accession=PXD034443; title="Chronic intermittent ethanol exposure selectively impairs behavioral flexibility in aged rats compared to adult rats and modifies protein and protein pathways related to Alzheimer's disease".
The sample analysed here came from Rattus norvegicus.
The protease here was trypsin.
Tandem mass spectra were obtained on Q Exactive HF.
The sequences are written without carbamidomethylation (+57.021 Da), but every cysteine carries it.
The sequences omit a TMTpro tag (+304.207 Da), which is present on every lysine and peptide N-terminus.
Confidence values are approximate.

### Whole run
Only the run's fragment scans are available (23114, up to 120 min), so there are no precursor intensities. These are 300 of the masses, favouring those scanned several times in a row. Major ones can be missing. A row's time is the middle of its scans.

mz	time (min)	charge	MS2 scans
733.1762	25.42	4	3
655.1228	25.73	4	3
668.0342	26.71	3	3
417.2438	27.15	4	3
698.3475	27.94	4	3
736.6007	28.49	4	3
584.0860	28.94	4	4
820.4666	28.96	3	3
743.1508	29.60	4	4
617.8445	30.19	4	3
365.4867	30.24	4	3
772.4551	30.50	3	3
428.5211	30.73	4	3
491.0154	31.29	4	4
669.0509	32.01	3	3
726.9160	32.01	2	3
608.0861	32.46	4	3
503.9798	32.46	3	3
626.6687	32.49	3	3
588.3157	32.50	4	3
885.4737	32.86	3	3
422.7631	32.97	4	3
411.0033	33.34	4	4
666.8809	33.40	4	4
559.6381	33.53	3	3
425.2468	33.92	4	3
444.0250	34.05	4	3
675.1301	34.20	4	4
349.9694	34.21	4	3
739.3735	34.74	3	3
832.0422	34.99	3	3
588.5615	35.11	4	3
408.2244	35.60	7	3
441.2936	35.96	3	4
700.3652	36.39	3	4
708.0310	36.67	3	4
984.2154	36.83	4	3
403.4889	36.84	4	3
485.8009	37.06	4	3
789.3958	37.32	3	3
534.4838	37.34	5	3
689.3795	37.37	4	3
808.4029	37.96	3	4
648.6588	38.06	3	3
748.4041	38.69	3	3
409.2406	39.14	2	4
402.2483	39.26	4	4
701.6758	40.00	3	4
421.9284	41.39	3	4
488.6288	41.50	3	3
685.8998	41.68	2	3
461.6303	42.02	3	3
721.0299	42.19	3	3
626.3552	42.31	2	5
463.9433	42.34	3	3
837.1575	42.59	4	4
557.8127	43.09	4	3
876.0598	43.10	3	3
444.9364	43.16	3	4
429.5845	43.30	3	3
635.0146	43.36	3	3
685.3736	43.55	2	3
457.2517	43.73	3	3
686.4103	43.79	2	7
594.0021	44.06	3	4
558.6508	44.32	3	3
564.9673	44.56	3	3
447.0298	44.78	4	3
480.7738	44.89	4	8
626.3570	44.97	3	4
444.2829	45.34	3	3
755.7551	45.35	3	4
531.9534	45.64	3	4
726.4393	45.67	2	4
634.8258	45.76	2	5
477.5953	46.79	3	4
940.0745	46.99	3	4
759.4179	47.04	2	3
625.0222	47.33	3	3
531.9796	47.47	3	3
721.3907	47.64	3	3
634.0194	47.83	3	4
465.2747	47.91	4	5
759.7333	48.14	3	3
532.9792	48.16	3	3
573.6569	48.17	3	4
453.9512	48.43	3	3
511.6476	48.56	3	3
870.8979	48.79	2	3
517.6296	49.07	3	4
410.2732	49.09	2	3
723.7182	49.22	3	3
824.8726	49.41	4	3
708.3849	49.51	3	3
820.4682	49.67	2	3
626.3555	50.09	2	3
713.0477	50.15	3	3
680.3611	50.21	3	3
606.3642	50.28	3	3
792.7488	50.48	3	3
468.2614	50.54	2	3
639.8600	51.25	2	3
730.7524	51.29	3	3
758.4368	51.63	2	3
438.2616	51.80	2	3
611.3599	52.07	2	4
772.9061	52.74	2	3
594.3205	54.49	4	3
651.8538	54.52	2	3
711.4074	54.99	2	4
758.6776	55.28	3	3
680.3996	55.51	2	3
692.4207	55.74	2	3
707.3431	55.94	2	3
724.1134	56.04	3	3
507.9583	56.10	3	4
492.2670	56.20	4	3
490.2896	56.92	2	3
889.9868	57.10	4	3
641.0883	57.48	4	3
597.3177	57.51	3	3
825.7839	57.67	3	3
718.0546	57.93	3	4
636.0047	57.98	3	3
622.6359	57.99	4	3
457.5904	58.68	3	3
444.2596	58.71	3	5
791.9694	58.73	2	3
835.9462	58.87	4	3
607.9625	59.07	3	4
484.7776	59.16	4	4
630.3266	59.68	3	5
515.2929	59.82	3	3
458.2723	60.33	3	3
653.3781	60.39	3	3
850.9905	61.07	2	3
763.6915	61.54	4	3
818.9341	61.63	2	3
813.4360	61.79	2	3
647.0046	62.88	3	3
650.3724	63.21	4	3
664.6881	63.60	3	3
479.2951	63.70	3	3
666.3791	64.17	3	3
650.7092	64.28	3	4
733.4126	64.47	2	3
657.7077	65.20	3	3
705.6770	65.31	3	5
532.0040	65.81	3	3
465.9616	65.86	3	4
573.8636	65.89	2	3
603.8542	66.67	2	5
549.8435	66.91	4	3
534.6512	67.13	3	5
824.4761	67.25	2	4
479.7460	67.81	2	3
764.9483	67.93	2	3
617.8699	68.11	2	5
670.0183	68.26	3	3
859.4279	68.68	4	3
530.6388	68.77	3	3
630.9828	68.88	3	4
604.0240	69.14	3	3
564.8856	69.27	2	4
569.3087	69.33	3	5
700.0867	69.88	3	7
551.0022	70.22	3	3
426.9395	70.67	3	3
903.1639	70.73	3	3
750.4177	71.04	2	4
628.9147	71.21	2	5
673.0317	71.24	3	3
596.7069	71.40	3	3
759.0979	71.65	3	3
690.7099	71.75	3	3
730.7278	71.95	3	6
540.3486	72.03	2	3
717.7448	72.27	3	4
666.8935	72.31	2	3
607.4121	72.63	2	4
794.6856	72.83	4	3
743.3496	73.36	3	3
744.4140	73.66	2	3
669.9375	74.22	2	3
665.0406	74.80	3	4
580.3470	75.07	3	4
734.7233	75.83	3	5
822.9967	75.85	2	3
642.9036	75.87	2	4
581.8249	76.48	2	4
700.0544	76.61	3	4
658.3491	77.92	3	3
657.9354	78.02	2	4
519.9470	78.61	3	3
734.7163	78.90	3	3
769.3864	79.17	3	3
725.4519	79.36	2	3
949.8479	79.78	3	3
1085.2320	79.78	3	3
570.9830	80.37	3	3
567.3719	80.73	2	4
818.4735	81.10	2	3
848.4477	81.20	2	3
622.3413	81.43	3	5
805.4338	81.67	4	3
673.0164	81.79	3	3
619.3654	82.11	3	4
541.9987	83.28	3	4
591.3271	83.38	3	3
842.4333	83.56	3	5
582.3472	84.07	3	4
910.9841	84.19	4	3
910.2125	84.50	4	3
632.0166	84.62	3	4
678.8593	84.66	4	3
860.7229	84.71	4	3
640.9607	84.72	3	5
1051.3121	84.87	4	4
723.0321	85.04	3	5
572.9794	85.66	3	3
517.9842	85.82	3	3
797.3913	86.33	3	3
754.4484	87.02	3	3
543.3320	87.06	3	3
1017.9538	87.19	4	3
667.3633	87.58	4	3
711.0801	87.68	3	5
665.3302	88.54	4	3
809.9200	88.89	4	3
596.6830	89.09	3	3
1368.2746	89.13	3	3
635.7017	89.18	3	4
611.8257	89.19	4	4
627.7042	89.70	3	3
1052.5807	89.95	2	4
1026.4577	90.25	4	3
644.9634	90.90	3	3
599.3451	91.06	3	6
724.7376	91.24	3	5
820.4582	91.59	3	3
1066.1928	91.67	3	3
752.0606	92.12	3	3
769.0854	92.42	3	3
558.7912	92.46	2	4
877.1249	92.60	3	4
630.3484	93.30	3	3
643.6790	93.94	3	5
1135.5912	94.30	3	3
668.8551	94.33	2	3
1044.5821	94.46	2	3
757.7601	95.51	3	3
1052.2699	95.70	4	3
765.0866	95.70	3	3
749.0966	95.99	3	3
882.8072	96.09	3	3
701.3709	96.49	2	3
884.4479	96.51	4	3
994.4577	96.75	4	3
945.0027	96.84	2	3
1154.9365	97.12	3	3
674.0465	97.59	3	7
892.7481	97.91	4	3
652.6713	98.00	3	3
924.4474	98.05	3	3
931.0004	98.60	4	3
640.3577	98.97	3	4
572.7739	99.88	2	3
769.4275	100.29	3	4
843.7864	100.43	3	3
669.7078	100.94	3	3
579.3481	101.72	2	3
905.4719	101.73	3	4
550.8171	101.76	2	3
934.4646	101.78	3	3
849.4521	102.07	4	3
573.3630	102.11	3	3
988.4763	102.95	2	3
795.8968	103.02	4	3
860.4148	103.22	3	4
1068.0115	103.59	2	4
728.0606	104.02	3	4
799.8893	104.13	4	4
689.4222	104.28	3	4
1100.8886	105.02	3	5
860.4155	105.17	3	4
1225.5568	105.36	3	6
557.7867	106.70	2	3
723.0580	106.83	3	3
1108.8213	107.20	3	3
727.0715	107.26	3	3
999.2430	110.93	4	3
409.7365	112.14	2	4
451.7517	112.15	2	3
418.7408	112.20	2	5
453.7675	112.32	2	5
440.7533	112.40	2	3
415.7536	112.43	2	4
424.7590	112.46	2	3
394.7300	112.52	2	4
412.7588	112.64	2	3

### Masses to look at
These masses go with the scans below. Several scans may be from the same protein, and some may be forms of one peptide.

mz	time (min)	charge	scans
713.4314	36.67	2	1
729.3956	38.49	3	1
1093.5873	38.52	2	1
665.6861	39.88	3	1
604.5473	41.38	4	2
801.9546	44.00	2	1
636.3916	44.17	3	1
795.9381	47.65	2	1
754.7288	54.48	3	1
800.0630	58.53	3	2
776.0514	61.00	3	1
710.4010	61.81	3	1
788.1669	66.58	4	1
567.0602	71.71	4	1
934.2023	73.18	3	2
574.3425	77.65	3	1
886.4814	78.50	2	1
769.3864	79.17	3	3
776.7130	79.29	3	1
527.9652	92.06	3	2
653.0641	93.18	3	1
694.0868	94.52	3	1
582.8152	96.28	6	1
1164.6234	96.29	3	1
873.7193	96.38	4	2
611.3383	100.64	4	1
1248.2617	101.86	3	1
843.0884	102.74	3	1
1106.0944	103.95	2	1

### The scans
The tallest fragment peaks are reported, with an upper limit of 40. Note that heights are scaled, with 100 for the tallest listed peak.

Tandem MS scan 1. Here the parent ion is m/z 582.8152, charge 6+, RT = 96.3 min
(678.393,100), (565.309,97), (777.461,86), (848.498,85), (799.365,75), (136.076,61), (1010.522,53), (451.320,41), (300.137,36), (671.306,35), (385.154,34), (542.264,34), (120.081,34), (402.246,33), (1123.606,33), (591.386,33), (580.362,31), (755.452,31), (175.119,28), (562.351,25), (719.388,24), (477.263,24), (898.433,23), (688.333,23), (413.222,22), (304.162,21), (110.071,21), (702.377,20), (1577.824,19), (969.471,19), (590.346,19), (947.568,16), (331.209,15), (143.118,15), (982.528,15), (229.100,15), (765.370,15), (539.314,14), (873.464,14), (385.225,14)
Matched peaks:
| m/z | ion |
|---|---|
| 451.32 | y1 |
| 580.36 | y2 |
| 477.26 | b2 |
| 590.35 | b3 |
| 719.39 | b4 |
| 873.46 | b6 |
| 1010.52 | b7 |
| 1123.61 | b8 |
| 1577.82 | b13 |
| 562.35 | a3 |
| 982.53 | a7 |
| 110.07 | Imm-H |
| 120.08 | Imm-F |
First choice: DGIEPGHIPGSVNIPFTEFLTSEGLEK (0.90)
Source protein: 3-mercaptopyruvate sulfurtransferase (Mpst, P97532)

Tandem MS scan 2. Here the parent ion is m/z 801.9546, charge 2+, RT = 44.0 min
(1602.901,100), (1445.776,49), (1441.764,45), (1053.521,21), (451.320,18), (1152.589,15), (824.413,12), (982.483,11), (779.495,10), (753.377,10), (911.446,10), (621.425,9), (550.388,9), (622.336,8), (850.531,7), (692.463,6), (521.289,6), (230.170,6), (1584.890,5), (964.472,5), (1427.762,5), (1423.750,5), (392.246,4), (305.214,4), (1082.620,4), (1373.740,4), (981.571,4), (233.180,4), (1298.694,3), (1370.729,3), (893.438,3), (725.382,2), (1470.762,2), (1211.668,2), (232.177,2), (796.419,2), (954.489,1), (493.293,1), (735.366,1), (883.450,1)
Matched peaks:
| m/z | ion |
|---|---|
| 451.32 | y1 |
| 550.39 | y2 |
| 621.43 | y3 |
| 692.46 | y4 |
| 779.50 | y5 |
| 850.53 | y6 |
| 981.57 | y7 |
| 1082.62 | y8 |
| 1211.67 | y9 |
| 392.25 | b1 |
| 521.29 | b2 |
| 622.34 | b3 |
| 753.38 | b4 |
| 824.41 | b5 |
| 911.45 | b6 |
| 982.48 | b7 |
| 1053.52 | b8 |
| 1152.59 | b9 |
| 735.37 | b4-H2O |
| 893.44 | b6-H2O |
| 964.47 | b7-H2O |
| 493.29 | a2 |
| 725.38 | a4 |
| 796.42 | a5 |
| 883.45 | a6 |
| 954.49 | a7 |
| 1602.90 | prec |
| 305.21 | cleaved tag |
First choice: SETMASAAVK (0.99)
Source protein: NAD(P)H-hydrate epimerase (Naxe, B0BNM1)

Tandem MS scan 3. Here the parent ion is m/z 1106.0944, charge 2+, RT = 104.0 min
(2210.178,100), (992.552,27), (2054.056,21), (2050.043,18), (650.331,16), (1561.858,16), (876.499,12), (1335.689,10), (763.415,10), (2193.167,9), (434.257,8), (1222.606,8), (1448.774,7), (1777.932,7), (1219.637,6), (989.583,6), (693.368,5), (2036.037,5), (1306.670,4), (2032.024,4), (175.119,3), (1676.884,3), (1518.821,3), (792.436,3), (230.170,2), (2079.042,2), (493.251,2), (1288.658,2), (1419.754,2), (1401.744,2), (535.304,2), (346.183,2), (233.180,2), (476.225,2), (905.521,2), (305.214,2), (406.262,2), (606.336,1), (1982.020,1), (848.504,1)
Matched peaks:
| m/z | ion |
|---|---|
| 175.12 | y1 |
| 346.18 | y3 |
| 493.25 | y4 |
| 606.34 | y5 |
| 693.37 | y6 |
| 792.44 | y7 |
| 905.52 | y8 |
| 992.55 | y9 |
| 1222.61 | y11 |
| 1335.69 | y12 |
| 1448.77 | y13 |
| 1561.86 | y14 |
| 1676.88 | y15 |
| 1777.93 | y16 |
| 434.26 | b1 |
| 535.30 | b2 |
| 650.33 | b3 |
| 763.42 | b4 |
| 876.50 | b5 |
| 989.58 | b6 |
| 1219.64 | b8 |
| 1306.67 | b9 |
| 1419.75 | b10 |
| 1518.82 | b11 |
| 476.23 | y4-NH3 |
| 1288.66 | b9-H2O |
| 1401.74 | b10-H2O |
| 406.26 | a1 |
| 848.50 | a5 |
| 305.21 | cleaved tag |
First choice: ETDLLLDDSLVSLFGNR (0.99)
Source protein: Peroxiredoxin-5, mitochondrial (Prdx5, Q9R063)

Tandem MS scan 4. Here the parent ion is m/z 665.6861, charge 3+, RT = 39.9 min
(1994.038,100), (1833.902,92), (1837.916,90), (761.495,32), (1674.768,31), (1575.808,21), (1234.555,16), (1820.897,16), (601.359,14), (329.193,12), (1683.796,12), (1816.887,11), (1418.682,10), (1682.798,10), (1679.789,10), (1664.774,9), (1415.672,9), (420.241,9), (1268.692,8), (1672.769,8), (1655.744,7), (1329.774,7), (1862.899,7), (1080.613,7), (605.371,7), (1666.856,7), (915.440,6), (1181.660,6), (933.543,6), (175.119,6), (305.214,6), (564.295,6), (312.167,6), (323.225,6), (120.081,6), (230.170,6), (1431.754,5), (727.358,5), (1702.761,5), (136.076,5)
Matched peaks:
| m/z | ion |
|---|---|
| 175.12 | y1 |
| 329.19 | y3 |
| 761.50 | y4 |
| 933.54 | y6 |
| 1080.61 | y7 |
| 1181.66 | y8 |
| 1268.69 | y9 |
| 1431.75 | y10 |
| 1575.81 | y12 |
| 420.24 | b1 |
| 564.30 | b3 |
| 727.36 | b4 |
| 915.44 | b6 |
| 1234.56 | b9 |
| 1666.86 | b10 |
| 312.17 | y3-NH3 |
| 120.08 | Imm-F |
| 136.08 | Imm-Y |
| 305.21 | cleaved tag |
First choice: DGSYSTFGDKPGR (0.99)
Source protein: Alpha-2-macroglobulin (A2m, P06238)

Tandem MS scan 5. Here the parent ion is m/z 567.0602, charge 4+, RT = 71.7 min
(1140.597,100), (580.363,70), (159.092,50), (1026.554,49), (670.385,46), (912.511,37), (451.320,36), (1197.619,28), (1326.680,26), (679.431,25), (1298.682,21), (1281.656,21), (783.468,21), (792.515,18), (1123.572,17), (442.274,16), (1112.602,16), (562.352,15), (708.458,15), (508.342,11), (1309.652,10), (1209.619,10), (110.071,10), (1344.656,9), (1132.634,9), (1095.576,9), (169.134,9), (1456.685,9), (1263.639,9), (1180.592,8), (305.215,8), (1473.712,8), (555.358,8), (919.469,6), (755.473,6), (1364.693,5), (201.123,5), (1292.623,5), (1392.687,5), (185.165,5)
Matched peaks:
| m/z | ion |
|---|---|
| 451.32 | y1 |
| 580.36 | y2 |
| 679.43 | y3 |
| 792.52 | y4 |
| 442.27 | b1 |
| 555.36 | b2 |
| 670.39 | b3 |
| 783.47 | b4 |
| 912.51 | b5 |
| 1026.55 | b6 |
| 1140.60 | b7 |
| 1326.68 | b8 |
| 1473.71 | b9 |
| 562.35 | y2-H2O |
| 1123.57 | b7-NH3 |
| 1309.65 | b8-NH3 |
| 1456.69 | b9-NH3 |
| 755.47 | a4 |
| 1112.60 | a7 |
| 1298.68 | a8 |
| 110.07 | Imm-H |
| 159.09 | Imm-W |
| 305.22 | cleaved tag |
First choice: HLDLENNWM(+15.99)LVEK (0.99)
Source protein: Adenosine kinase (Adk, Q64640)

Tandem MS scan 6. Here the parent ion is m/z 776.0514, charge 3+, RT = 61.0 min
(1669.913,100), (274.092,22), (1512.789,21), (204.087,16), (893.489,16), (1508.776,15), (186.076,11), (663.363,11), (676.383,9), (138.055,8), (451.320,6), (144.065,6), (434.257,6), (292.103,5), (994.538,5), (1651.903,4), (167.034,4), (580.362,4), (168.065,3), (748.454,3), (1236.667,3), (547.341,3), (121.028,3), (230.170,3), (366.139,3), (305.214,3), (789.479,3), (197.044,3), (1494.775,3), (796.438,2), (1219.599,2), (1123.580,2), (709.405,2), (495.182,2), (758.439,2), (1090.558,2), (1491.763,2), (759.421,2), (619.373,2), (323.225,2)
Matched peaks:
| m/z | ion |
|---|---|
| 451.32 | y1 |
| 580.36 | y2 |
| 709.41 | y3 |
| 796.44 | y4 |
| 893.49 | y5 |
| 994.54 | y6 |
| 1123.58 | y7 |
| 1236.67 | y8 |
| 434.26 | b1 |
| 547.34 | b2 |
| 676.38 | b3 |
| 1090.56 | b7 |
| 1219.60 | b8 |
| 759.42 | b4-H2O |
| 138.06 | ox HexNAc fragment |
| 144.07 | ox HexNAc fragment |
| 168.07 | ox HexNAc-2H2O |
| 186.08 | ox HexNAc-H2O |
| 204.09 | ox HexNAc |
| 274.09 | ox NeuAc-H2O |
| 292.10 | ox NeuAc |
| 366.14 | ox HexHexNAc |
| 1669.91 | Y0 |
| 305.21 | cleaved tag |
First choice: ELETPSEEK with O-linked sugar of composition HexNAc1Hex1NeuAc1 (+656.228 Da); the site is not settled (0.90)
Source protein: a variant or close relative of Brevican core protein (Bcan, P55068)

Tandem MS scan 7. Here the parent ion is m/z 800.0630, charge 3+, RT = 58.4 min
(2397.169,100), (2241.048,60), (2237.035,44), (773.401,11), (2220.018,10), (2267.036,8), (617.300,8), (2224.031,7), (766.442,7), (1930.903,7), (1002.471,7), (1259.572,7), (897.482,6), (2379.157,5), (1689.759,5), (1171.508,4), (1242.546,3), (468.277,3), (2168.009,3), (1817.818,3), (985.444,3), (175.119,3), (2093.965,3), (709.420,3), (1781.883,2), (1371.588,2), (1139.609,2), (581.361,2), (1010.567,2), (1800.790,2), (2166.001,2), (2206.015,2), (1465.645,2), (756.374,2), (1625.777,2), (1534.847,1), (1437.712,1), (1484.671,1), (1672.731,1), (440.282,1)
Matched peaks:
| m/z | ion |
|---|---|
| 175.12 | y1 |
| 617.30 | y7 |
| 773.40 | y8 |
| 1002.47 | y11 |
| 1259.57 | y14 |
| 1689.76 | y18 |
| 1817.82 | y19 |
| 1930.90 | y20 |
| 468.28 | b1 |
| 581.36 | b2 |
| 709.42 | b3 |
| 766.44 | b4 |
| 897.48 | b5 |
| 1010.57 | b6 |
| 1139.61 | b7 |
| 1625.78 | b13 |
| 1781.88 | b14 |
| 756.37 | y8-NH3 |
| 985.44 | y11-NH3 |
| 1171.51 | y13-NH3 |
| 1242.55 | y14-NH3 |
| 1371.59 | y15-NH3 |
| 1484.67 | y16-NH3 |
| 1672.73 | y18-NH3 |
| 1800.79 | y19-NH3 |
| 440.28 | a1 |
First choice: YLQGMLEAGEGGDRPGSGGSR (0.99)
Source protein: PDZ and LIM domain protein 4 (Pdlim4, P36202)

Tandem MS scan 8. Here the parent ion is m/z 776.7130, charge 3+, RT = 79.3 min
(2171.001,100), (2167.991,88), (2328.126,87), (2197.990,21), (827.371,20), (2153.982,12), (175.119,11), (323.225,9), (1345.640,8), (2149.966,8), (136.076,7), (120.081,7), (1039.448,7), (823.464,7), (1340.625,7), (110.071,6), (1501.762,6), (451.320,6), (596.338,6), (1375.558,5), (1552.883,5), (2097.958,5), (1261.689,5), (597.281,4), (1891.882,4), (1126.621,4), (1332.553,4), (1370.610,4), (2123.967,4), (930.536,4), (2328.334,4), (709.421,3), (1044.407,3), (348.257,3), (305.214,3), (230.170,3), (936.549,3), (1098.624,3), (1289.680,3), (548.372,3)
Matched peaks: no ion series assigned
First choice: none found

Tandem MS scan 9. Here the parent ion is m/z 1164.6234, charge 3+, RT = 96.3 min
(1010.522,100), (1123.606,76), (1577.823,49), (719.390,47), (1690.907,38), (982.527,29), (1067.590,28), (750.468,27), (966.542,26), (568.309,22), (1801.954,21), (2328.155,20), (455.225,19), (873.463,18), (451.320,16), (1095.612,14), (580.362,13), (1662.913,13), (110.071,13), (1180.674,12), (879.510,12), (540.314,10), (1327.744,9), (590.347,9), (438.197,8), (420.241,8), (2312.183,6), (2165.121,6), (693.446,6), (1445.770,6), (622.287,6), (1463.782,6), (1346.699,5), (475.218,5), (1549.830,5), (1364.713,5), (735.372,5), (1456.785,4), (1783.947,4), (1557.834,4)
Same neutral mass as scan 1, in a different charge state and at about the same time. Shared peaks include scan 1's b3, b4, b6, b7, b8, b13, y1 and y2.
Matched peaks:
| m/z | ion |
|---|---|
| 451.32 | y1 |
| 580.36 | y2 |
| 693.45 | y3 |
| 750.47 | y4 |
| 879.51 | y5 |
| 966.54 | y6 |
| 1067.59 | y7 |
| 1180.67 | y8 |
| 1327.74 | y9 |
| 1456.79 | y10 |
| 1557.83 | y11 |
| 1801.95 | y13 |
| 420.24 | b1 |
| 590.35 | b3 |
| 719.39 | b4 |
| 873.46 | b6 |
| 1010.52 | b7 |
| 1123.61 | b8 |
| 1364.71 | b11 |
| 1463.78 | b12 |
| 1577.82 | b13 |
| 1690.91 | b14 |
| 2165.12 | b18 |
| 2312.18 | b19 |
| 1783.95 | y13-H2O |
| 1346.70 | b11-H2O |
| 1445.77 | b12-H2O |
| 982.53 | a7 |
| 1095.61 | a8 |
| 1549.83 | a13 |
| 1662.91 | a14 |
| 455.23 | PGSVN internal |
| 475.22 | PFTE internal |
| 568.31 | PGSVNI internal |
| 622.29 | PFTEF internal |
| 735.37 | PFTEFL internal |
| 110.07 | Imm-H |
First choice: DGIEPGHIPGSVNIPFTEFLTSEGLEK (0.99)
Source protein: 3-mercaptopyruvate sulfurtransferase (Mpst, P97532)

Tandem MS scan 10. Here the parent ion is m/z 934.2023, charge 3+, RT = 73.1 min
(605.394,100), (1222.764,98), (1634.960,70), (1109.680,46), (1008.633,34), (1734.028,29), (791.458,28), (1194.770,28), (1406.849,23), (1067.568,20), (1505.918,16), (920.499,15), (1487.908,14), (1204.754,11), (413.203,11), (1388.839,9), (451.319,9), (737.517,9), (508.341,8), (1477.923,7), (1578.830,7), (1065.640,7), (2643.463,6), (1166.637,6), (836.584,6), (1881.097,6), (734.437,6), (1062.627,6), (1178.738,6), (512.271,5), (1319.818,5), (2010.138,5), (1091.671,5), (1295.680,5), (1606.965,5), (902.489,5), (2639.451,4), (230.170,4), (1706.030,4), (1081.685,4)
Matched peaks:
| m/z | ion |
|---|---|
| 451.32 | y1 |
| 508.34 | y2 |
| 605.39 | y3 |
| 734.44 | y4 |
| 791.46 | y5 |
| 920.50 | y6 |
| 1067.57 | y7 |
| 1166.64 | y8 |
| 1295.68 | y9 |
| 1578.83 | y12 |
| 737.52 | b1 |
| 836.58 | b2 |
| 1008.63 | b4 |
| 1109.68 | b5 |
| 1222.76 | b6 |
| 1319.82 | b7 |
| 1406.85 | b8 |
| 1505.92 | b9 |
| 1634.96 | b10 |
| 1734.03 | b11 |
| 1881.10 | b12 |
| 2010.14 | b13 |
| 902.49 | y6-H2O |
| 1091.67 | b5-H2O |
| 1204.75 | b6-H2O |
| 1388.84 | b8-H2O |
| 1487.91 | b9-H2O |
| 1081.69 | a5 |
| 1194.77 | a6 |
| 1477.92 | a9 |
| 1606.97 | a10 |
| 1706.03 | a11 |
| 413.20 | PSVE internal |
| 512.27 | PSVEV internal |
First choice: KVGDTIPSVEVFEGEPGK (0.99)
Source protein: Peroxiredoxin-5, mitochondrial (Prdx5, Q9R063)

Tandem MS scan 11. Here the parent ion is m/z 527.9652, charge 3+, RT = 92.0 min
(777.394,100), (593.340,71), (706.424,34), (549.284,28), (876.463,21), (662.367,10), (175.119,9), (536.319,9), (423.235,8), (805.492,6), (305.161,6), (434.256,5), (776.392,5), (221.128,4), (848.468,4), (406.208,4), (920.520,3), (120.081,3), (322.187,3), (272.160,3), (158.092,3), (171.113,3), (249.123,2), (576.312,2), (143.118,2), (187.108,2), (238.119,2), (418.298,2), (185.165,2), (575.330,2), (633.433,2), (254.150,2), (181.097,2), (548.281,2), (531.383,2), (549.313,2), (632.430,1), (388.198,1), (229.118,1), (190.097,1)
Matched peaks:
| m/z | ion |
|---|---|
| 175.12 | y1 |
| 322.19 | y2 |
| 423.24 | y3 |
| 536.32 | y4 |
| 593.34 | y5 |
| 706.42 | y6 |
| 805.49 | y7 |
| 920.52 | y8 |
| 434.26 | b1 |
| 549.28 | b2 |
| 662.37 | b3 |
| 777.39 | b4 |
| 876.46 | b5 |
| 158.09 | y1-NH3 |
| 305.16 | y2-NH3 |
| 406.21 | y3-NH3 |
| 575.33 | y5-H2O |
| 576.31 | y5-NH3 |
| 848.47 | a5 |
| 143.12 | LG-CO internal |
| 171.11 | LG internal |
| 221.13 | TF-CO internal |
| 229.12 | DL internal |
| 249.12 | TF internal |
| 254.15 | GLT-H2O internal |
| 272.16 | GLT internal |
| 120.08 | Imm-F |
First choice: EDLDVLGLTFR (0.70); EDIDVIGLTFR (0.30)
The I/L forms fit the peaks equally well.
Source protein: Beta-arrestin-1 (Arrb1, P29066) (or a close relative)

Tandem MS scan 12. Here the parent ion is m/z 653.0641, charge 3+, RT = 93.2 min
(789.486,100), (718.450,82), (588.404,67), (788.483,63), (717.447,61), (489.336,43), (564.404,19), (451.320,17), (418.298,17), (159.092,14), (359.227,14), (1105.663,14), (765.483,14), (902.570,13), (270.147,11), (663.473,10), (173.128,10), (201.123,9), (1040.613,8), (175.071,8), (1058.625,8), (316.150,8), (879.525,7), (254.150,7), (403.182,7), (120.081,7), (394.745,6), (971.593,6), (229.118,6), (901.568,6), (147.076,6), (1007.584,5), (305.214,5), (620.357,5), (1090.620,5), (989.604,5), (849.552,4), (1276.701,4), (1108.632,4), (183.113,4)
Matched peaks:
| m/z | ion |
|---|---|
| 451.32 | y1 |
| 564.40 | y2 |
| 663.47 | y3 |
| 849.55 | y4 |
| 765.48 | b4 |
| 879.53 | b5 |
| 1007.58 | b6 |
| 1108.63 | b7 |
| 1090.62 | b7-H2O |
| 1276.70 | b8-H2O |
| 120.08 | Imm-F |
| 159.09 | Imm-W |
| 305.21 | cleaved tag |
First choice: FTVLNQTWVLK (0.98)
Source protein: Zinc finger TRAF-type-containing protein 1 (Zftraf1, P0DW89)

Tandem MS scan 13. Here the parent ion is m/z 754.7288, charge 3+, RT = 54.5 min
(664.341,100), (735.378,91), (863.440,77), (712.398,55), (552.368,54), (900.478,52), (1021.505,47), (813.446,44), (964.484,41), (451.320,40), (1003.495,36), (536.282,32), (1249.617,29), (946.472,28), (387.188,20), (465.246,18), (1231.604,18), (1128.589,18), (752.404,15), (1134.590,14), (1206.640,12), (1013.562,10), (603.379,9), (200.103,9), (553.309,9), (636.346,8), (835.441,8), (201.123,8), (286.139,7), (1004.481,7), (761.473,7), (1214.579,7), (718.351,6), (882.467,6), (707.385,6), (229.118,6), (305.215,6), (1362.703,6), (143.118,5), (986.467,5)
Matched peaks:
| m/z | ion |
|---|---|
| 451.32 | y1 |
| 552.37 | y2 |
| 712.40 | y3 |
| 813.45 | y4 |
| 900.48 | y5 |
| 1013.56 | y6 |
| 1128.59 | y7 |
| 465.25 | b1 |
| 536.28 | b2 |
| 664.34 | b3 |
| 735.38 | b4 |
| 863.44 | b5 |
| 964.48 | b6 |
| 1021.51 | b7 |
| 1134.59 | b8 |
| 1249.62 | b9 |
| 1362.70 | b10 |
| 882.47 | y5-H2O |
| 718.35 | b4-NH3 |
| 946.47 | b6-H2O |
| 1003.50 | b7-H2O |
| 1004.48 | b7-NH3 |
| 1231.60 | b9-H2O |
| 636.35 | a3 |
| 707.39 | a4 |
| 835.44 | a5 |
| 200.10 | AQ internal |
| 201.12 | LS internal |
| 229.12 | ID internal |
| 286.14 | GID internal |
| 387.19 | TGID internal |
| 305.22 | cleaved tag |
First choice: CAQAQTGIDLSTCTK (0.99)
Source protein: Cell cycle and apoptosis regulator 2 (Ccar2, F1LM55)

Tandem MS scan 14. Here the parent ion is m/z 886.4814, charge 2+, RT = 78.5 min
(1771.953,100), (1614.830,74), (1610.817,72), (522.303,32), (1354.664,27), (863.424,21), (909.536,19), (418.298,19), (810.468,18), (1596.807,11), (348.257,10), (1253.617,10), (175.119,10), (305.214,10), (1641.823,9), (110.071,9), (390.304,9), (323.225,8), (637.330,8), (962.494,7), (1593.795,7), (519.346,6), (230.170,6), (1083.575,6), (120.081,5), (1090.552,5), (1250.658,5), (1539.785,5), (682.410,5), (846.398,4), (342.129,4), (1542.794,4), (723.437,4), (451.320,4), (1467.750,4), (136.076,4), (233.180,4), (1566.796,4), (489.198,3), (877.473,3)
Matched peaks:
| m/z | ion |
|---|---|
| 175.12 | y1 |
| 522.30 | y4 |
| 637.33 | y5 |
| 863.42 | y7 |
| 962.49 | y8 |
| 1090.55 | y9 |
| 1253.62 | y10 |
| 1354.66 | y11 |
| 418.30 | b1 |
| 519.35 | b2 |
| 682.41 | b3 |
| 810.47 | b4 |
| 909.54 | b5 |
| 1250.66 | b8 |
| 846.40 | y7-NH3 |
| 390.30 | a1 |
| 877.47 | prec-H2O^2 |
| 1771.95 | prec |
| 342.13 | PED internal |
| 489.20 | PEDF internal |
| 120.08 | Imm-F |
| 136.08 | Imm-Y |
| 305.21 | cleaved tag |
First choice: ITYQVPEDFISR (0.99)
Source protein: NPR2-like, GATOR1 complex subunit (Nprl2, A0A8I5Y165)

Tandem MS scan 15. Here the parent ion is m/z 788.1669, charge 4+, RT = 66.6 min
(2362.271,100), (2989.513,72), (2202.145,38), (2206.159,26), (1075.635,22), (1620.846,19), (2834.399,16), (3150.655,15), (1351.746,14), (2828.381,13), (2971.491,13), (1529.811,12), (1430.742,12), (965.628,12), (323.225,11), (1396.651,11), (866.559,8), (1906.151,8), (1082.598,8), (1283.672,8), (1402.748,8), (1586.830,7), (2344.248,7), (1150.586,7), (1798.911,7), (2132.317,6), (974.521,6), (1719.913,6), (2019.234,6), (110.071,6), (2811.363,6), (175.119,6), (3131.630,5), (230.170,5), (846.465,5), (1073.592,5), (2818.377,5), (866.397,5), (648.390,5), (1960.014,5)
Matched peaks:
| m/z | ion |
|---|---|
| 175.12 | y1 |
| 1075.64 | y6 |
| 1351.75 | y8 |
| 1620.85 | y11 |
| 1719.91 | y12 |
| 1082.60 | b4 |
| 1283.67 | b6 |
| 1430.74 | b7 |
| 1529.81 | b8 |
| 1586.83 | b9 |
| 1798.91 | b11 |
| 1402.75 | a7 |
First choice: DKDDNSFVGPDFEPWANKR (0.90)
Source protein: VPS35 endosomal protein-sorting factor-like (Vps35l, Q5XI83)

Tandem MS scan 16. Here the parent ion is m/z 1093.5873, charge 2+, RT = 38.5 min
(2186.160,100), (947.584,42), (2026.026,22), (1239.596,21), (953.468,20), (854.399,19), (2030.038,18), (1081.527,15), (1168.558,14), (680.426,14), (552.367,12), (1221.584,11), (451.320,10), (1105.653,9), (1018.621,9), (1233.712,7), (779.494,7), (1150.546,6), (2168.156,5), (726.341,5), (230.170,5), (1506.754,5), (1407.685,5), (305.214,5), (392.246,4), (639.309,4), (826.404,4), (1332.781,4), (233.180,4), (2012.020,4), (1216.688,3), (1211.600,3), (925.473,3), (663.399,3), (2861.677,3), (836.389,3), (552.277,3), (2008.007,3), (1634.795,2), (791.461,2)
Matched peaks:
| m/z | ion |
|---|---|
| 451.32 | y1 |
| 552.37 | y2 |
| 680.43 | y3 |
| 779.49 | y4 |
| 947.58 | y6 |
| 1018.62 | y7 |
| 1105.65 | y8 |
| 1233.71 | y9 |
| 1332.78 | y10 |
| 392.25 | b1 |
| 552.28 | b2 |
| 639.31 | b3 |
| 726.34 | b4 |
| 854.40 | b5 |
| 953.47 | b6 |
| 1081.53 | b7 |
| 1168.56 | b8 |
| 1239.60 | b9 |
| 1407.69 | b11 |
| 1506.75 | b12 |
| 663.40 | y3-NH3 |
| 1216.69 | y9-NH3 |
| 836.39 | b5-H2O |
| 1150.55 | b8-H2O |
| 1221.58 | b9-H2O |
| 826.40 | a5 |
| 925.47 | a6 |
| 1211.60 | a9 |
| 2186.16 | prec |
| 305.21 | cleaved tag |
First choice: SCSSQVQSAPAVQTK (0.99)
Source protein: Trifunctional enzyme subunit beta, mitochondrial (Hadhb, Q60587)

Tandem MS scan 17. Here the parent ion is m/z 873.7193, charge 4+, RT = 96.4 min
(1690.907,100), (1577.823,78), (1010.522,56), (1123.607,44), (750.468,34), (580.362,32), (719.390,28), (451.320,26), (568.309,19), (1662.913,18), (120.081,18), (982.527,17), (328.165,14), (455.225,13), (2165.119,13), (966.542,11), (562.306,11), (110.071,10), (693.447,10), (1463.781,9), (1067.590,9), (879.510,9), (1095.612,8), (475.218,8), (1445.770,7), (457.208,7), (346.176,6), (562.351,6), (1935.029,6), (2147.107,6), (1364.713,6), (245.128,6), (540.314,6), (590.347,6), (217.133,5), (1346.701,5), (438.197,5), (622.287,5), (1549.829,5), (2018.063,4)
The same neutral mass as scan 9, in a different charge state and at about the same time. Shared peaks include scan 9's b18, y1, y2, y3, y4, y5, y6 and y7.
Matched peaks:
| m/z | ion |
|---|---|
| 451.32 | y1 |
| 580.36 | y2 |
| 693.45 | y3 |
| 750.47 | y4 |
| 879.51 | y5 |
| 966.54 | y6 |
| 1067.59 | y7 |
| 590.35 | b3 |
| 719.39 | b4 |
| 1010.52 | b7 |
| 1123.61 | b8 |
| 562.31 | b8^2 |
| 1364.71 | b11 |
| 1463.78 | b12 |
| 1577.82 | b13 |
| 1690.91 | b14 |
| 1935.03 | b16 |
| 2165.12 | b18 |
| 1346.70 | b11-H2O |
| 1445.77 | b12-H2O |
| 2018.06 | b17-H2O |
| 2147.11 | b18-H2O |
| 562.35 | a3 |
| 982.53 | a7 |
| 1095.61 | a8 |
| 1549.83 | a13 |
| 1662.91 | a14 |
| 217.13 | PF-CO internal |
| 245.13 | PF internal |
| 328.17 | PFT-H2O internal |
| 346.18 | PFT internal |
| 455.23 | PGSVN internal |
| 475.22 | PFTE internal |
| 568.31 | PGSVNI internal |
| 622.29 | PFTEF internal |
| 110.07 | Imm-H |
| 120.08 | Imm-F |
First choice: DGIEPGHIPGSVNIPFTEFLTSEGLEK (0.99)
Source protein: 3-mercaptopyruvate sulfurtransferase (Mpst, P97532)

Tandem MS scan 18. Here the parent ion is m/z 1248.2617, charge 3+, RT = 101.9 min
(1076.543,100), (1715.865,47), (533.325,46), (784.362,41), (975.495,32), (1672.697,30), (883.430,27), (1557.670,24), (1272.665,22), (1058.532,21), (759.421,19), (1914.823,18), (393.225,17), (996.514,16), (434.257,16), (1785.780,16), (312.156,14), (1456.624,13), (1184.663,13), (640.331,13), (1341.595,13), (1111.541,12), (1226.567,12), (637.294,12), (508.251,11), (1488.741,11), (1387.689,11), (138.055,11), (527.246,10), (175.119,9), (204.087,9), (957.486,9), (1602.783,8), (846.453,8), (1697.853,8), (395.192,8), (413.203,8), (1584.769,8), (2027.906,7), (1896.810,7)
Matched peaks:
| m/z | ion |
|---|---|
| 175.12 | y1 |
| 393.23 | y3 |
| 508.25 | y4 |
| 637.29 | y5 |
| 784.36 | y6 |
| 883.43 | y7 |
| 996.51 | y8 |
| 1111.54 | y9 |
| 1226.57 | y10 |
| 1341.60 | y11 |
| 1456.62 | y12 |
| 1557.67 | y13 |
| 1672.70 | y14 |
| 1785.78 | y15 |
| 1914.82 | y16 |
| 2027.91 | y17 |
| 434.26 | b1 |
| 533.33 | b2 |
| 759.42 | b4 |
| 846.45 | b5 |
| 975.50 | b6 |
| 1076.54 | b7 |
| 1272.67 | b9 |
| 1387.69 | b10 |
| 1488.74 | b11 |
| 1602.78 | b12 |
| 1715.87 | b13 |
| 1896.81 | y16-H2O |
| 957.49 | b6-H2O |
| 1058.53 | b7-H2O |
| 1584.77 | b12-H2O |
| 1697.85 | b13-H2O |
| 312.16 | PVD internal |
| 413.20 | VPES internal |
| 527.25 | PVDTN internal |
| 640.33 | PVDTNL internal |
First choice: EVPESETPVDTNLIELDTN(+0.98)DDDIVFEDFAR (0.99)
Source protein: Beta-arrestin-1 (Arrb1, P29066)

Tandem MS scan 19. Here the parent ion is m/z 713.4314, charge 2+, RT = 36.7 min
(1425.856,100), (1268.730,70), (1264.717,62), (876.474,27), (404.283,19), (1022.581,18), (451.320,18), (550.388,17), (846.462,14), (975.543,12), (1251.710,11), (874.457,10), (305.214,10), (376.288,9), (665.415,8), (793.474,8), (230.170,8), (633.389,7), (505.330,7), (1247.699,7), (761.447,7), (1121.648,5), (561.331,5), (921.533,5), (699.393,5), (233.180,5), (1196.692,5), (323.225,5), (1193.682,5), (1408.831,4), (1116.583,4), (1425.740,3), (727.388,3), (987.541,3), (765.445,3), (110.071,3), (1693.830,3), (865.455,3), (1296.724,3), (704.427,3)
Matched peaks:
| m/z | ion |
|---|---|
| 451.32 | y1 |
| 550.39 | y2 |
| 665.42 | y3 |
| 793.47 | y4 |
| 921.53 | y5 |
| 1022.58 | y6 |
| 404.28 | b1 |
| 505.33 | b2 |
| 633.39 | b3 |
| 761.45 | b4 |
| 876.47 | b5 |
| 975.54 | b6 |
| 376.29 | a1 |
| 704.43 | prec-H2O^2 |
| 1425.86 | prec |
| 305.21 | cleaved tag |
First choice: VTQQDVK (0.99)
Source protein: Radixin (Rdx, Q5PQK5)

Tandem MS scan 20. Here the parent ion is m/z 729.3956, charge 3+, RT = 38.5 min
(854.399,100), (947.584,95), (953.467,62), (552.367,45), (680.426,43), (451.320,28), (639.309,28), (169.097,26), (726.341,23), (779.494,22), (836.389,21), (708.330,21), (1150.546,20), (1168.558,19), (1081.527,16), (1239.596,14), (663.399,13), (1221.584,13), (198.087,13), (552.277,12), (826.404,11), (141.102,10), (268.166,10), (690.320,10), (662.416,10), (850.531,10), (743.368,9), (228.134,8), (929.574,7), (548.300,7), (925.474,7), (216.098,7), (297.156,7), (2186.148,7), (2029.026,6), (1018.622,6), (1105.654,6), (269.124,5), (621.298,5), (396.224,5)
The same neutral mass as scan 16, in a different charge state and at about the same time. Shared peaks include scan 16's b9, y1, y2, y3, y4, y6, y7 and y8.
Matched peaks:
| m/z | ion |
|---|---|
| 451.32 | y1 |
| 552.37 | y2 |
| 680.43 | y3 |
| 779.49 | y4 |
| 850.53 | y5 |
| 947.58 | y6 |
| 1018.62 | y7 |
| 1105.65 | y8 |
| 552.28 | b2 |
| 639.31 | b3 |
| 726.34 | b4 |
| 854.40 | b5 |
| 953.47 | b6 |
| 1081.53 | b7 |
| 1168.56 | b8 |
| 1239.60 | b9 |
| 662.42 | y3-H2O |
| 663.40 | y3-NH3 |
| 929.57 | y6-H2O |
| 621.30 | b3-H2O |
| 708.33 | b4-H2O |
| 836.39 | b5-H2O |
| 1150.55 | b8-H2O |
| 1221.58 | b9-H2O |
| 826.40 | a5 |
| 925.47 | a6 |
| 141.10 | AP-CO internal |
| 169.10 | AP internal |
| 198.09 | SQ-H2O internal |
| 216.10 | SQ internal |
| 228.13 | QV internal |
| 268.17 | PAV internal |
| 396.22 | PAVQ internal |
First choice: SCSSQVQSAPAVQTK (0.99)
Source protein: Trifunctional enzyme subunit beta, mitochondrial (Hadhb, Q60587)

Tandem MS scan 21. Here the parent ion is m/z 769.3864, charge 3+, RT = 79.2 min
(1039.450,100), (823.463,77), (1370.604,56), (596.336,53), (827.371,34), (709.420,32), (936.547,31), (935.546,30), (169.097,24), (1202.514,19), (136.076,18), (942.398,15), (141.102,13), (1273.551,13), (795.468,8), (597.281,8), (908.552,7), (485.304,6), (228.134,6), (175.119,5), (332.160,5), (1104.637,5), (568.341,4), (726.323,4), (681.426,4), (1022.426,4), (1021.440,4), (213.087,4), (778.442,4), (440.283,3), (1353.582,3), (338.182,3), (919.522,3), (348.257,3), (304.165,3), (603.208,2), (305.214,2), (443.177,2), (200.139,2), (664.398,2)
Matched peaks:
| m/z | ion |
|---|---|
| 175.12 | y1 |
| 338.18 | y2 |
| 597.28 | y4 |
| 726.32 | y5 |
| 827.37 | y6 |
| 942.40 | y7 |
| 1039.45 | y8 |
| 1202.51 | y9 |
| 1273.55 | y10 |
| 1370.60 | y11 |
| 596.34 | b2 |
| 709.42 | b3 |
| 823.46 | b4 |
| 936.55 | b5 |
| 1104.64 | b7 |
| 1021.44 | y8-H2O |
| 1022.43 | y8-NH3 |
| 1353.58 | y11-NH3 |
| 919.52 | b5-NH3 |
| 440.28 | a1 |
| 568.34 | a2 |
| 681.43 | a3 |
| 795.47 | a4 |
| 908.55 | a5 |
| 141.10 | PA-CO internal |
| 169.10 | PA internal |
| 200.14 | LN-CO internal |
| 213.09 | PD internal |
| 228.13 | LN internal |
| 332.16 | PAY internal |
| 443.18 | PDTE internal |
| 603.21 | PDTEC internal |
| 136.08 | Imm-Y |
| 305.21 | cleaved tag |
First choice: YQLNLPAYPDTECVYR (0.99)
Source protein: NAD(P)H-hydrate epimerase (Naxe, B0BNM1)

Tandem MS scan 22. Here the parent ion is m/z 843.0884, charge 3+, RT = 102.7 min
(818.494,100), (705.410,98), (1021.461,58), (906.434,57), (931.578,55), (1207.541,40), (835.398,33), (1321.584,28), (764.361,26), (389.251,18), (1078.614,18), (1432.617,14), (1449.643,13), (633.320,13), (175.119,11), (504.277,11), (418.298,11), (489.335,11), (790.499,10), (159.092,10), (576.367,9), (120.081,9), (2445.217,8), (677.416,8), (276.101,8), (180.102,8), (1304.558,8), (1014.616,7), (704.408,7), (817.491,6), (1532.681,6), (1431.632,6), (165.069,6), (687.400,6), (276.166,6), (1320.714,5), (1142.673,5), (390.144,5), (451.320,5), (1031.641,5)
Matched peaks:
| m/z | ion |
|---|---|
| 175.12 | y1 |
| 276.17 | y2 |
| 389.25 | y3 |
| 504.28 | y4 |
| 633.32 | y5 |
| 764.36 | y6 |
| 835.40 | y7 |
| 906.43 | y8 |
| 1021.46 | y9 |
| 1207.54 | y10 |
| 1321.58 | y11 |
| 1449.64 | y12 |
| 418.30 | b1 |
| 489.34 | b2 |
| 576.37 | b3 |
| 705.41 | b4 |
| 818.49 | b5 |
| 931.58 | b6 |
| 1078.61 | b7 |
| 1320.71 | b9 |
| 1304.56 | y11-NH3 |
| 1431.63 | y12-H2O |
| 1432.62 | y12-NH3 |
| 1532.68 | y13-CH4SO |
| 687.40 | b4-H2O |
| 1014.62 | b7-CH4SO |
| 1142.67 | b8-CH4SO |
| 677.42 | a4 |
| 790.50 | a5 |
| 276.10 | M(+15.99)Q internal |
| 390.14 | M(+15.99)QN internal |
| 159.09 | Imm-W |
First choice: LASEILM(+15.99)QNWDAAMEDLTR (0.99)
Source protein: Eukaryotic translation initiation factor 3 subunit E (Eif3e, Q641X8)

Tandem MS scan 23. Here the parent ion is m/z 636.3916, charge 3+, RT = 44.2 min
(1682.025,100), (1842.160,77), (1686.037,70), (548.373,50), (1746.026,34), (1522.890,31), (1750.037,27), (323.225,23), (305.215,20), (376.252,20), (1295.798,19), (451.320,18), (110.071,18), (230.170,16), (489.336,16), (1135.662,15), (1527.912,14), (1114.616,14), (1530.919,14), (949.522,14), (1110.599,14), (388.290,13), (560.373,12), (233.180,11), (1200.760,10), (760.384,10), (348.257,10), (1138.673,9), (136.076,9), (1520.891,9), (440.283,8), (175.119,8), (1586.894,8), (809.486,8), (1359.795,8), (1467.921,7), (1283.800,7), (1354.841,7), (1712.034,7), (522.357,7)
Matched peaks:
| m/z | ion |
|---|---|
| 451.32 | y1 |
| 548.37 | y2 |
| 1200.76 | y5 |
| 376.25 | b1 |
| 489.34 | b2 |
| 560.37 | b3 |
| 1359.80 | b7 |
| 1283.80 | y6-CH4SO |
| 1354.84 | y7-CH4SO |
| 1467.92 | y8-CH4SO |
| 1295.80 | b7-CH4SO |
| 348.26 | a1 |
| 136.08 | Imm-Y |
| 305.22 | cleaved tag |
First choice: ALAM(+15.99)GYKPK (0.99)
Source protein: Trifunctional enzyme subunit beta, mitochondrial (Hadhb, Q60587)

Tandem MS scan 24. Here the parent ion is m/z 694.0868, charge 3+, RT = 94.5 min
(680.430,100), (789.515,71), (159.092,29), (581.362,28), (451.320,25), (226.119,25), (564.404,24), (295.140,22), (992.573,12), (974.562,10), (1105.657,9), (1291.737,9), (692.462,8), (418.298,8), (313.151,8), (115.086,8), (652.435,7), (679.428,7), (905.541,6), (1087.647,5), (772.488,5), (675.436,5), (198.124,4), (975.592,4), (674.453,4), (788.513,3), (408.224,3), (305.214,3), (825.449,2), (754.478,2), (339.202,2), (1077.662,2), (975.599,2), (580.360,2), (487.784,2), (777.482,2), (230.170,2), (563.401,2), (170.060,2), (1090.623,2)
Matched peaks:
| m/z | ion |
|---|---|
| 451.32 | y1 |
| 564.40 | y2 |
| 692.46 | y3 |
| 789.52 | y4 |
| 975.59 | y5 |
| 418.30 | b1 |
| 581.36 | b2 |
| 680.43 | b3 |
| 777.48 | b4 |
| 905.54 | b5 |
| 992.57 | b6 |
| 1105.66 | b7 |
| 1291.74 | b8 |
| 674.45 | y3-H2O |
| 675.44 | y3-NH3 |
| 772.49 | y4-NH3 |
| 974.56 | b6-H2O |
| 1087.65 | b7-H2O |
| 652.44 | a3 |
| 1077.66 | a7 |
| 198.12 | PQ-CO internal |
| 226.12 | PQ internal |
| 295.14 | PQS-H2O internal |
| 313.15 | PQS internal |
| 339.20 | PQI internal |
| 159.09 | Imm-W |
| 305.21 | cleaved tag |
First choice: LYVPQSLWPQIK (0.99)
Source protein: Delta-1-pyrroline-5-carboxylate dehydrogenase, mitochondrial (Aldh4a1, P0C2X9)

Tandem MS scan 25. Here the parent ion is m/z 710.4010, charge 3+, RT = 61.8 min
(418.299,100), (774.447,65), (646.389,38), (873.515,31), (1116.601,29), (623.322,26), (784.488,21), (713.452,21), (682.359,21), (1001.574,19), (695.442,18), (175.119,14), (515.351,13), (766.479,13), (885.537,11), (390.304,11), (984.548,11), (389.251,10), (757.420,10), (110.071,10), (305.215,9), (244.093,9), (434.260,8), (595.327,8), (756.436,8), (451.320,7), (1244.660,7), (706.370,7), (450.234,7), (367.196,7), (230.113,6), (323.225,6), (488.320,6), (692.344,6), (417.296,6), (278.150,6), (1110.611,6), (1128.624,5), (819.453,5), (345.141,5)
Matched peaks:
| m/z | ion |
|---|---|
| 175.12 | y1 |
| 389.25 | y3 |
| 488.32 | y4 |
| 646.39 | y6 |
| 774.45 | y7 |
| 873.52 | y8 |
| 1001.57 | y9 |
| 1116.60 | y10 |
| 1244.66 | y11 |
| 418.30 | b1 |
| 515.35 | b2 |
| 713.45 | b4 |
| 784.49 | b5 |
| 885.54 | b6 |
| 1128.62 | b8 |
| 756.44 | y7-H2O |
| 757.42 | y7-NH3 |
| 984.55 | y9-NH3 |
| 695.44 | b4-H2O |
| 766.48 | b5-H2O |
| 1110.61 | b8-H2O |
| 390.30 | a1 |
| 230.11 | TQ internal |
| 244.09 | QD internal |
| 345.14 | TQD internal |
| 367.20 | PPTA internal |
| 305.22 | cleaved tag |
First choice: LPPTATQDQVQGTVTIR (0.99)
Source protein: Immunoglobulin superfamily member 11 (Igsf11, Q5U2P2)

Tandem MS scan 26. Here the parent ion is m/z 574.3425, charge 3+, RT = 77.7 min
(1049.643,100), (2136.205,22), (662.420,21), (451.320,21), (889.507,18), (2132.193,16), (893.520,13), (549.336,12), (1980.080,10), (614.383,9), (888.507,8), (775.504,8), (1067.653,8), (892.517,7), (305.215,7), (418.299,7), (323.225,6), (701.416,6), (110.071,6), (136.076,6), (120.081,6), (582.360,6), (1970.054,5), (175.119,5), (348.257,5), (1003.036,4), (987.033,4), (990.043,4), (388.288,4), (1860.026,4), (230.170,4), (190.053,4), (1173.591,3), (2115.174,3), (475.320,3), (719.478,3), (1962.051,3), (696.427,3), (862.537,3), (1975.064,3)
Matched peaks:
| m/z | ion |
|---|---|
| 451.32 | y1 |
| 614.38 | y2 |
| 701.42 | y3 |
| 549.34 | b2 |
| 662.42 | b3 |
| 775.50 | b4 |
| 862.54 | b5 |
| 120.08 | Imm-F |
| 136.08 | Imm-Y |
| 305.22 | cleaved tag |
First choice: PFLLSGTSYK (0.99)
Source protein: Trifunctional enzyme subunit beta, mitochondrial (Hadhb, Q60587)

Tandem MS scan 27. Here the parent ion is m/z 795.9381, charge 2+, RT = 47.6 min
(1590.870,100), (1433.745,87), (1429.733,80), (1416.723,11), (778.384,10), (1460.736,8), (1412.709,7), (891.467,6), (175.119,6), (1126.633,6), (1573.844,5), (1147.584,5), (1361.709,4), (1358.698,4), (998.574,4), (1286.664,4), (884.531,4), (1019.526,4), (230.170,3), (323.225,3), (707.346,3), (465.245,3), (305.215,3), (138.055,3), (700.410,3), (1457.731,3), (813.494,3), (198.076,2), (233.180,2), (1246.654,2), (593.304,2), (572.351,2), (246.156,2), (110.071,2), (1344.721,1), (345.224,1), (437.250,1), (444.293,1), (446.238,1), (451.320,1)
Matched peaks:
| m/z | ion |
|---|---|
| 175.12 | y1 |
| 246.16 | y2 |
| 345.22 | y3 |
| 444.29 | y4 |
| 572.35 | y5 |
| 700.41 | y6 |
| 813.49 | y7 |
| 884.53 | y8 |
| 998.57 | y9 |
| 1126.63 | y10 |
| 465.25 | b1 |
| 593.30 | b2 |
| 707.35 | b3 |
| 778.38 | b4 |
| 891.47 | b5 |
| 1019.53 | b6 |
| 1147.58 | b7 |
| 1246.65 | b8 |
| 437.25 | a1 |
| 1590.87 | prec |
| 305.22 | cleaved tag |
First choice: CQNALQQVVAR (0.99)
Source protein: Glutamine--fructose-6-phosphate aminotransferase [isomerizing] 1 (Gfpt1, P82808)

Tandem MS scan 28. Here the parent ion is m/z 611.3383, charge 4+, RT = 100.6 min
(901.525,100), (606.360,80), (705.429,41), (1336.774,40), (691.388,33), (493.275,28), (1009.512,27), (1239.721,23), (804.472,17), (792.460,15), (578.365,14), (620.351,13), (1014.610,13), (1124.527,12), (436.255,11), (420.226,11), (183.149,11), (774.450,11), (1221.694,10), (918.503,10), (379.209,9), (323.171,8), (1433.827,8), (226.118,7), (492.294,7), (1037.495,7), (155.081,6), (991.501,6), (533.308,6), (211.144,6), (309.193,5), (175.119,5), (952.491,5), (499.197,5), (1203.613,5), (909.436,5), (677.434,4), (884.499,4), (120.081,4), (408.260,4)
Matched peaks:
| m/z | ion |
|---|---|
| 175.12 | y1 |
| 379.21 | y3 |
| 492.29 | y4 |
| 620.35 | y5 |
| 691.39 | y6 |
| 804.47 | y7 |
| 901.53 | y8 |
| 1014.61 | y9 |
| 1239.72 | y11 |
| 1336.77 | y12 |
| 1433.83 | y13 |
| 436.26 | b1 |
| 493.28 | b2 |
| 606.36 | b3 |
| 705.43 | b4 |
| 792.46 | b5 |
| 952.49 | b6 |
| 1009.51 | b7 |
| 1203.61 | b9 |
| 884.50 | y8-NH3 |
| 774.45 | b5-H2O |
| 991.50 | b7-H2O |
| 408.26 | a1 |
| 578.37 | a3 |
| 677.43 | a4 |
| 155.08 | GP internal |
| 183.15 | LP-CO internal |
| 211.14 | LP internal |
| 226.12 | PQ internal |
| 323.17 | PPQ internal |
| 420.23 | PPPQ internal |
| 533.31 | PPPQL internal |
| 120.08 | Imm-F |
First choice: MGLVSCGPPPQLPLAQIFGR (0.99)
Source protein: Brevican core protein (Bcan, P55068)

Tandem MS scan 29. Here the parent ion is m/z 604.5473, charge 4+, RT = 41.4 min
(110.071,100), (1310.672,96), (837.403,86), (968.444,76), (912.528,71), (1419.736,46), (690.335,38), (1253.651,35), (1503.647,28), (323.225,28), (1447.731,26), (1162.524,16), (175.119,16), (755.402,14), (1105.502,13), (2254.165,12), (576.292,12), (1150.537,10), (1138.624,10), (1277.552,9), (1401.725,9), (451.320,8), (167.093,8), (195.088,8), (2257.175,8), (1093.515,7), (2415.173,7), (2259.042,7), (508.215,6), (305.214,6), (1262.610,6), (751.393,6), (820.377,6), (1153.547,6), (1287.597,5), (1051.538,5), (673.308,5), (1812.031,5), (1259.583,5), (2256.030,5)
Matched peaks:
| m/z | ion |
|---|---|
| 175.12 | y1 |
| 1259.58 | y14 |
| 755.40 | y8-H2O |
| 305.21 | cleaved tag |
First choice: YLQGM(+15.99)LEAGEGGDRPGSGGSR via the M+1 peak (0.40); YLQGMLEAGEGGDRP(+15.99)GSGGSR via the M+1 peak (0.10); anything else (0.50)
These differ only in where the modification sits.
Source protein: PDZ and LIM domain protein 4 (Pdlim4, P36202), if the peptide is right

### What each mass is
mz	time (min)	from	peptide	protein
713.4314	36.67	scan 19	VTQQDVK	Rdx
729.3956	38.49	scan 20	SCSSQVQSAPAVQTK	Hadhb
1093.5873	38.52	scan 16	SCSSQVQSAPAVQTK	Hadhb
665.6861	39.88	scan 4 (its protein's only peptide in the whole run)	DGSYSTFGDKPGR	A2m (rests on one peptide)
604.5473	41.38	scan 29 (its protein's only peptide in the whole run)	YLQGM(+15.99)LEAGEGGDRPGSGGSR via the M+1 peak (only a guess)	Pdlim4, if the peptide is right (rests on one peptide)
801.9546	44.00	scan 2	SETMASAAVK	Naxe
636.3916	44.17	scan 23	ALAM(+15.99)GYKPK	Hadhb
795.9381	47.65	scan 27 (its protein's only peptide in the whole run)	CQNALQQVVAR	Gfpt1 (rests on one peptide)
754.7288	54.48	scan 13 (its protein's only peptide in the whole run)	CAQAQTGIDLSTCTK	Ccar2 (rests on one peptide)
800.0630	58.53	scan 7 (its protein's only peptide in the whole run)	YLQGMLEAGEGGDRPGSGGSR	Pdlim4 (rests on one peptide)
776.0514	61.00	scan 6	ELETPSEEK with O-linked sugar of composition HexNAc1Hex1NeuAc1 (+656.228 Da); the site is not settled	a variant or close relative of Bcan
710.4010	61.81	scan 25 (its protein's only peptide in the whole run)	LPPTATQDQVQGTVTIR	Igsf11 (rests on one peptide)
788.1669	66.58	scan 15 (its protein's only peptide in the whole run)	DKDDNSFVGPDFEPWANKR	Vps35l (rests on one peptide)
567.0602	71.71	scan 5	HLDLENNWM(+15.99)LVEK	Adk
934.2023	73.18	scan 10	KVGDTIPSVEVFEGEPGK	Prdx5
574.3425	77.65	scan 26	PFLLSGTSYK	Hadhb
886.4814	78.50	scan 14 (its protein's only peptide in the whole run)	ITYQVPEDFISR	Nprl2 (rests on one peptide)
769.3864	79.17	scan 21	YQLNLPAYPDTECVYR	Naxe
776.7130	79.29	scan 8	no label	-
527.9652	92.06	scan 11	EDLDVLGLTFR (I or L uncertain)	Arrb1 (or a close relative)
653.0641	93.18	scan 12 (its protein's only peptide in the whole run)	FTVLNQTWVLK	Zftraf1 (rests on one peptide)
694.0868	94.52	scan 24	LYVPQSLWPQIK	Aldh4a1
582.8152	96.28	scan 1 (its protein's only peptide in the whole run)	DGIEPGHIPGSVNIPFTEFLTSEGLEK	Mpst (rests on one peptide)
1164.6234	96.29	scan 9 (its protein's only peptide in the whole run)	DGIEPGHIPGSVNIPFTEFLTSEGLEK	Mpst (rests on one peptide)
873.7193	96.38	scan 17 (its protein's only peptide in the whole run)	DGIEPGHIPGSVNIPFTEFLTSEGLEK	Mpst (rests on one peptide)
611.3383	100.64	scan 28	MGLVSCGPPPQLPLAQIFGR	Bcan
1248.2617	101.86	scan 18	EVPESETPVDTNLIELDTN(+0.98)DDDIVFEDFAR	Arrb1
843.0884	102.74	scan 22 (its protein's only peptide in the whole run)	LASEILM(+15.99)QNWDAAMEDLTR	Eif3e (rests on one peptide)
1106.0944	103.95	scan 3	ETDLLLDDSLVSLFGNR	Prdx5

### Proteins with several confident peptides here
- Scans 2 and 21: 2 peptides of NAD(P)H-hydrate epimerase (Naxe, B0BNM1). These scans cover residues 43-52 and 265-280 of its 282 residues.
- Scans 3 and 10: 2 peptides of Peroxiredoxin-5, mitochondrial (Prdx5, Q9R063). These scans cover residues 56-73 and 159-175 of its 213 residues.
- Scans 6 and 28: 2 peptides of Brevican core protein (Bcan, P55068) or of its close relatives.
- Scans 11 and 18: 2 peptides of Beta-arrestin-1 (Arrb1, P29066). These scans cover residues 66-76 and 364-393 of its 418 residues. 1 of the peptides could also come from a close relative.
- Scans 16, 20, 23 and 26: 3 peptides of Trifunctional enzyme subunit beta, mitochondrial (Hadhb, Q60587). These scans cover residues 28-42, 64-73 and 327-335 of its 475 residues.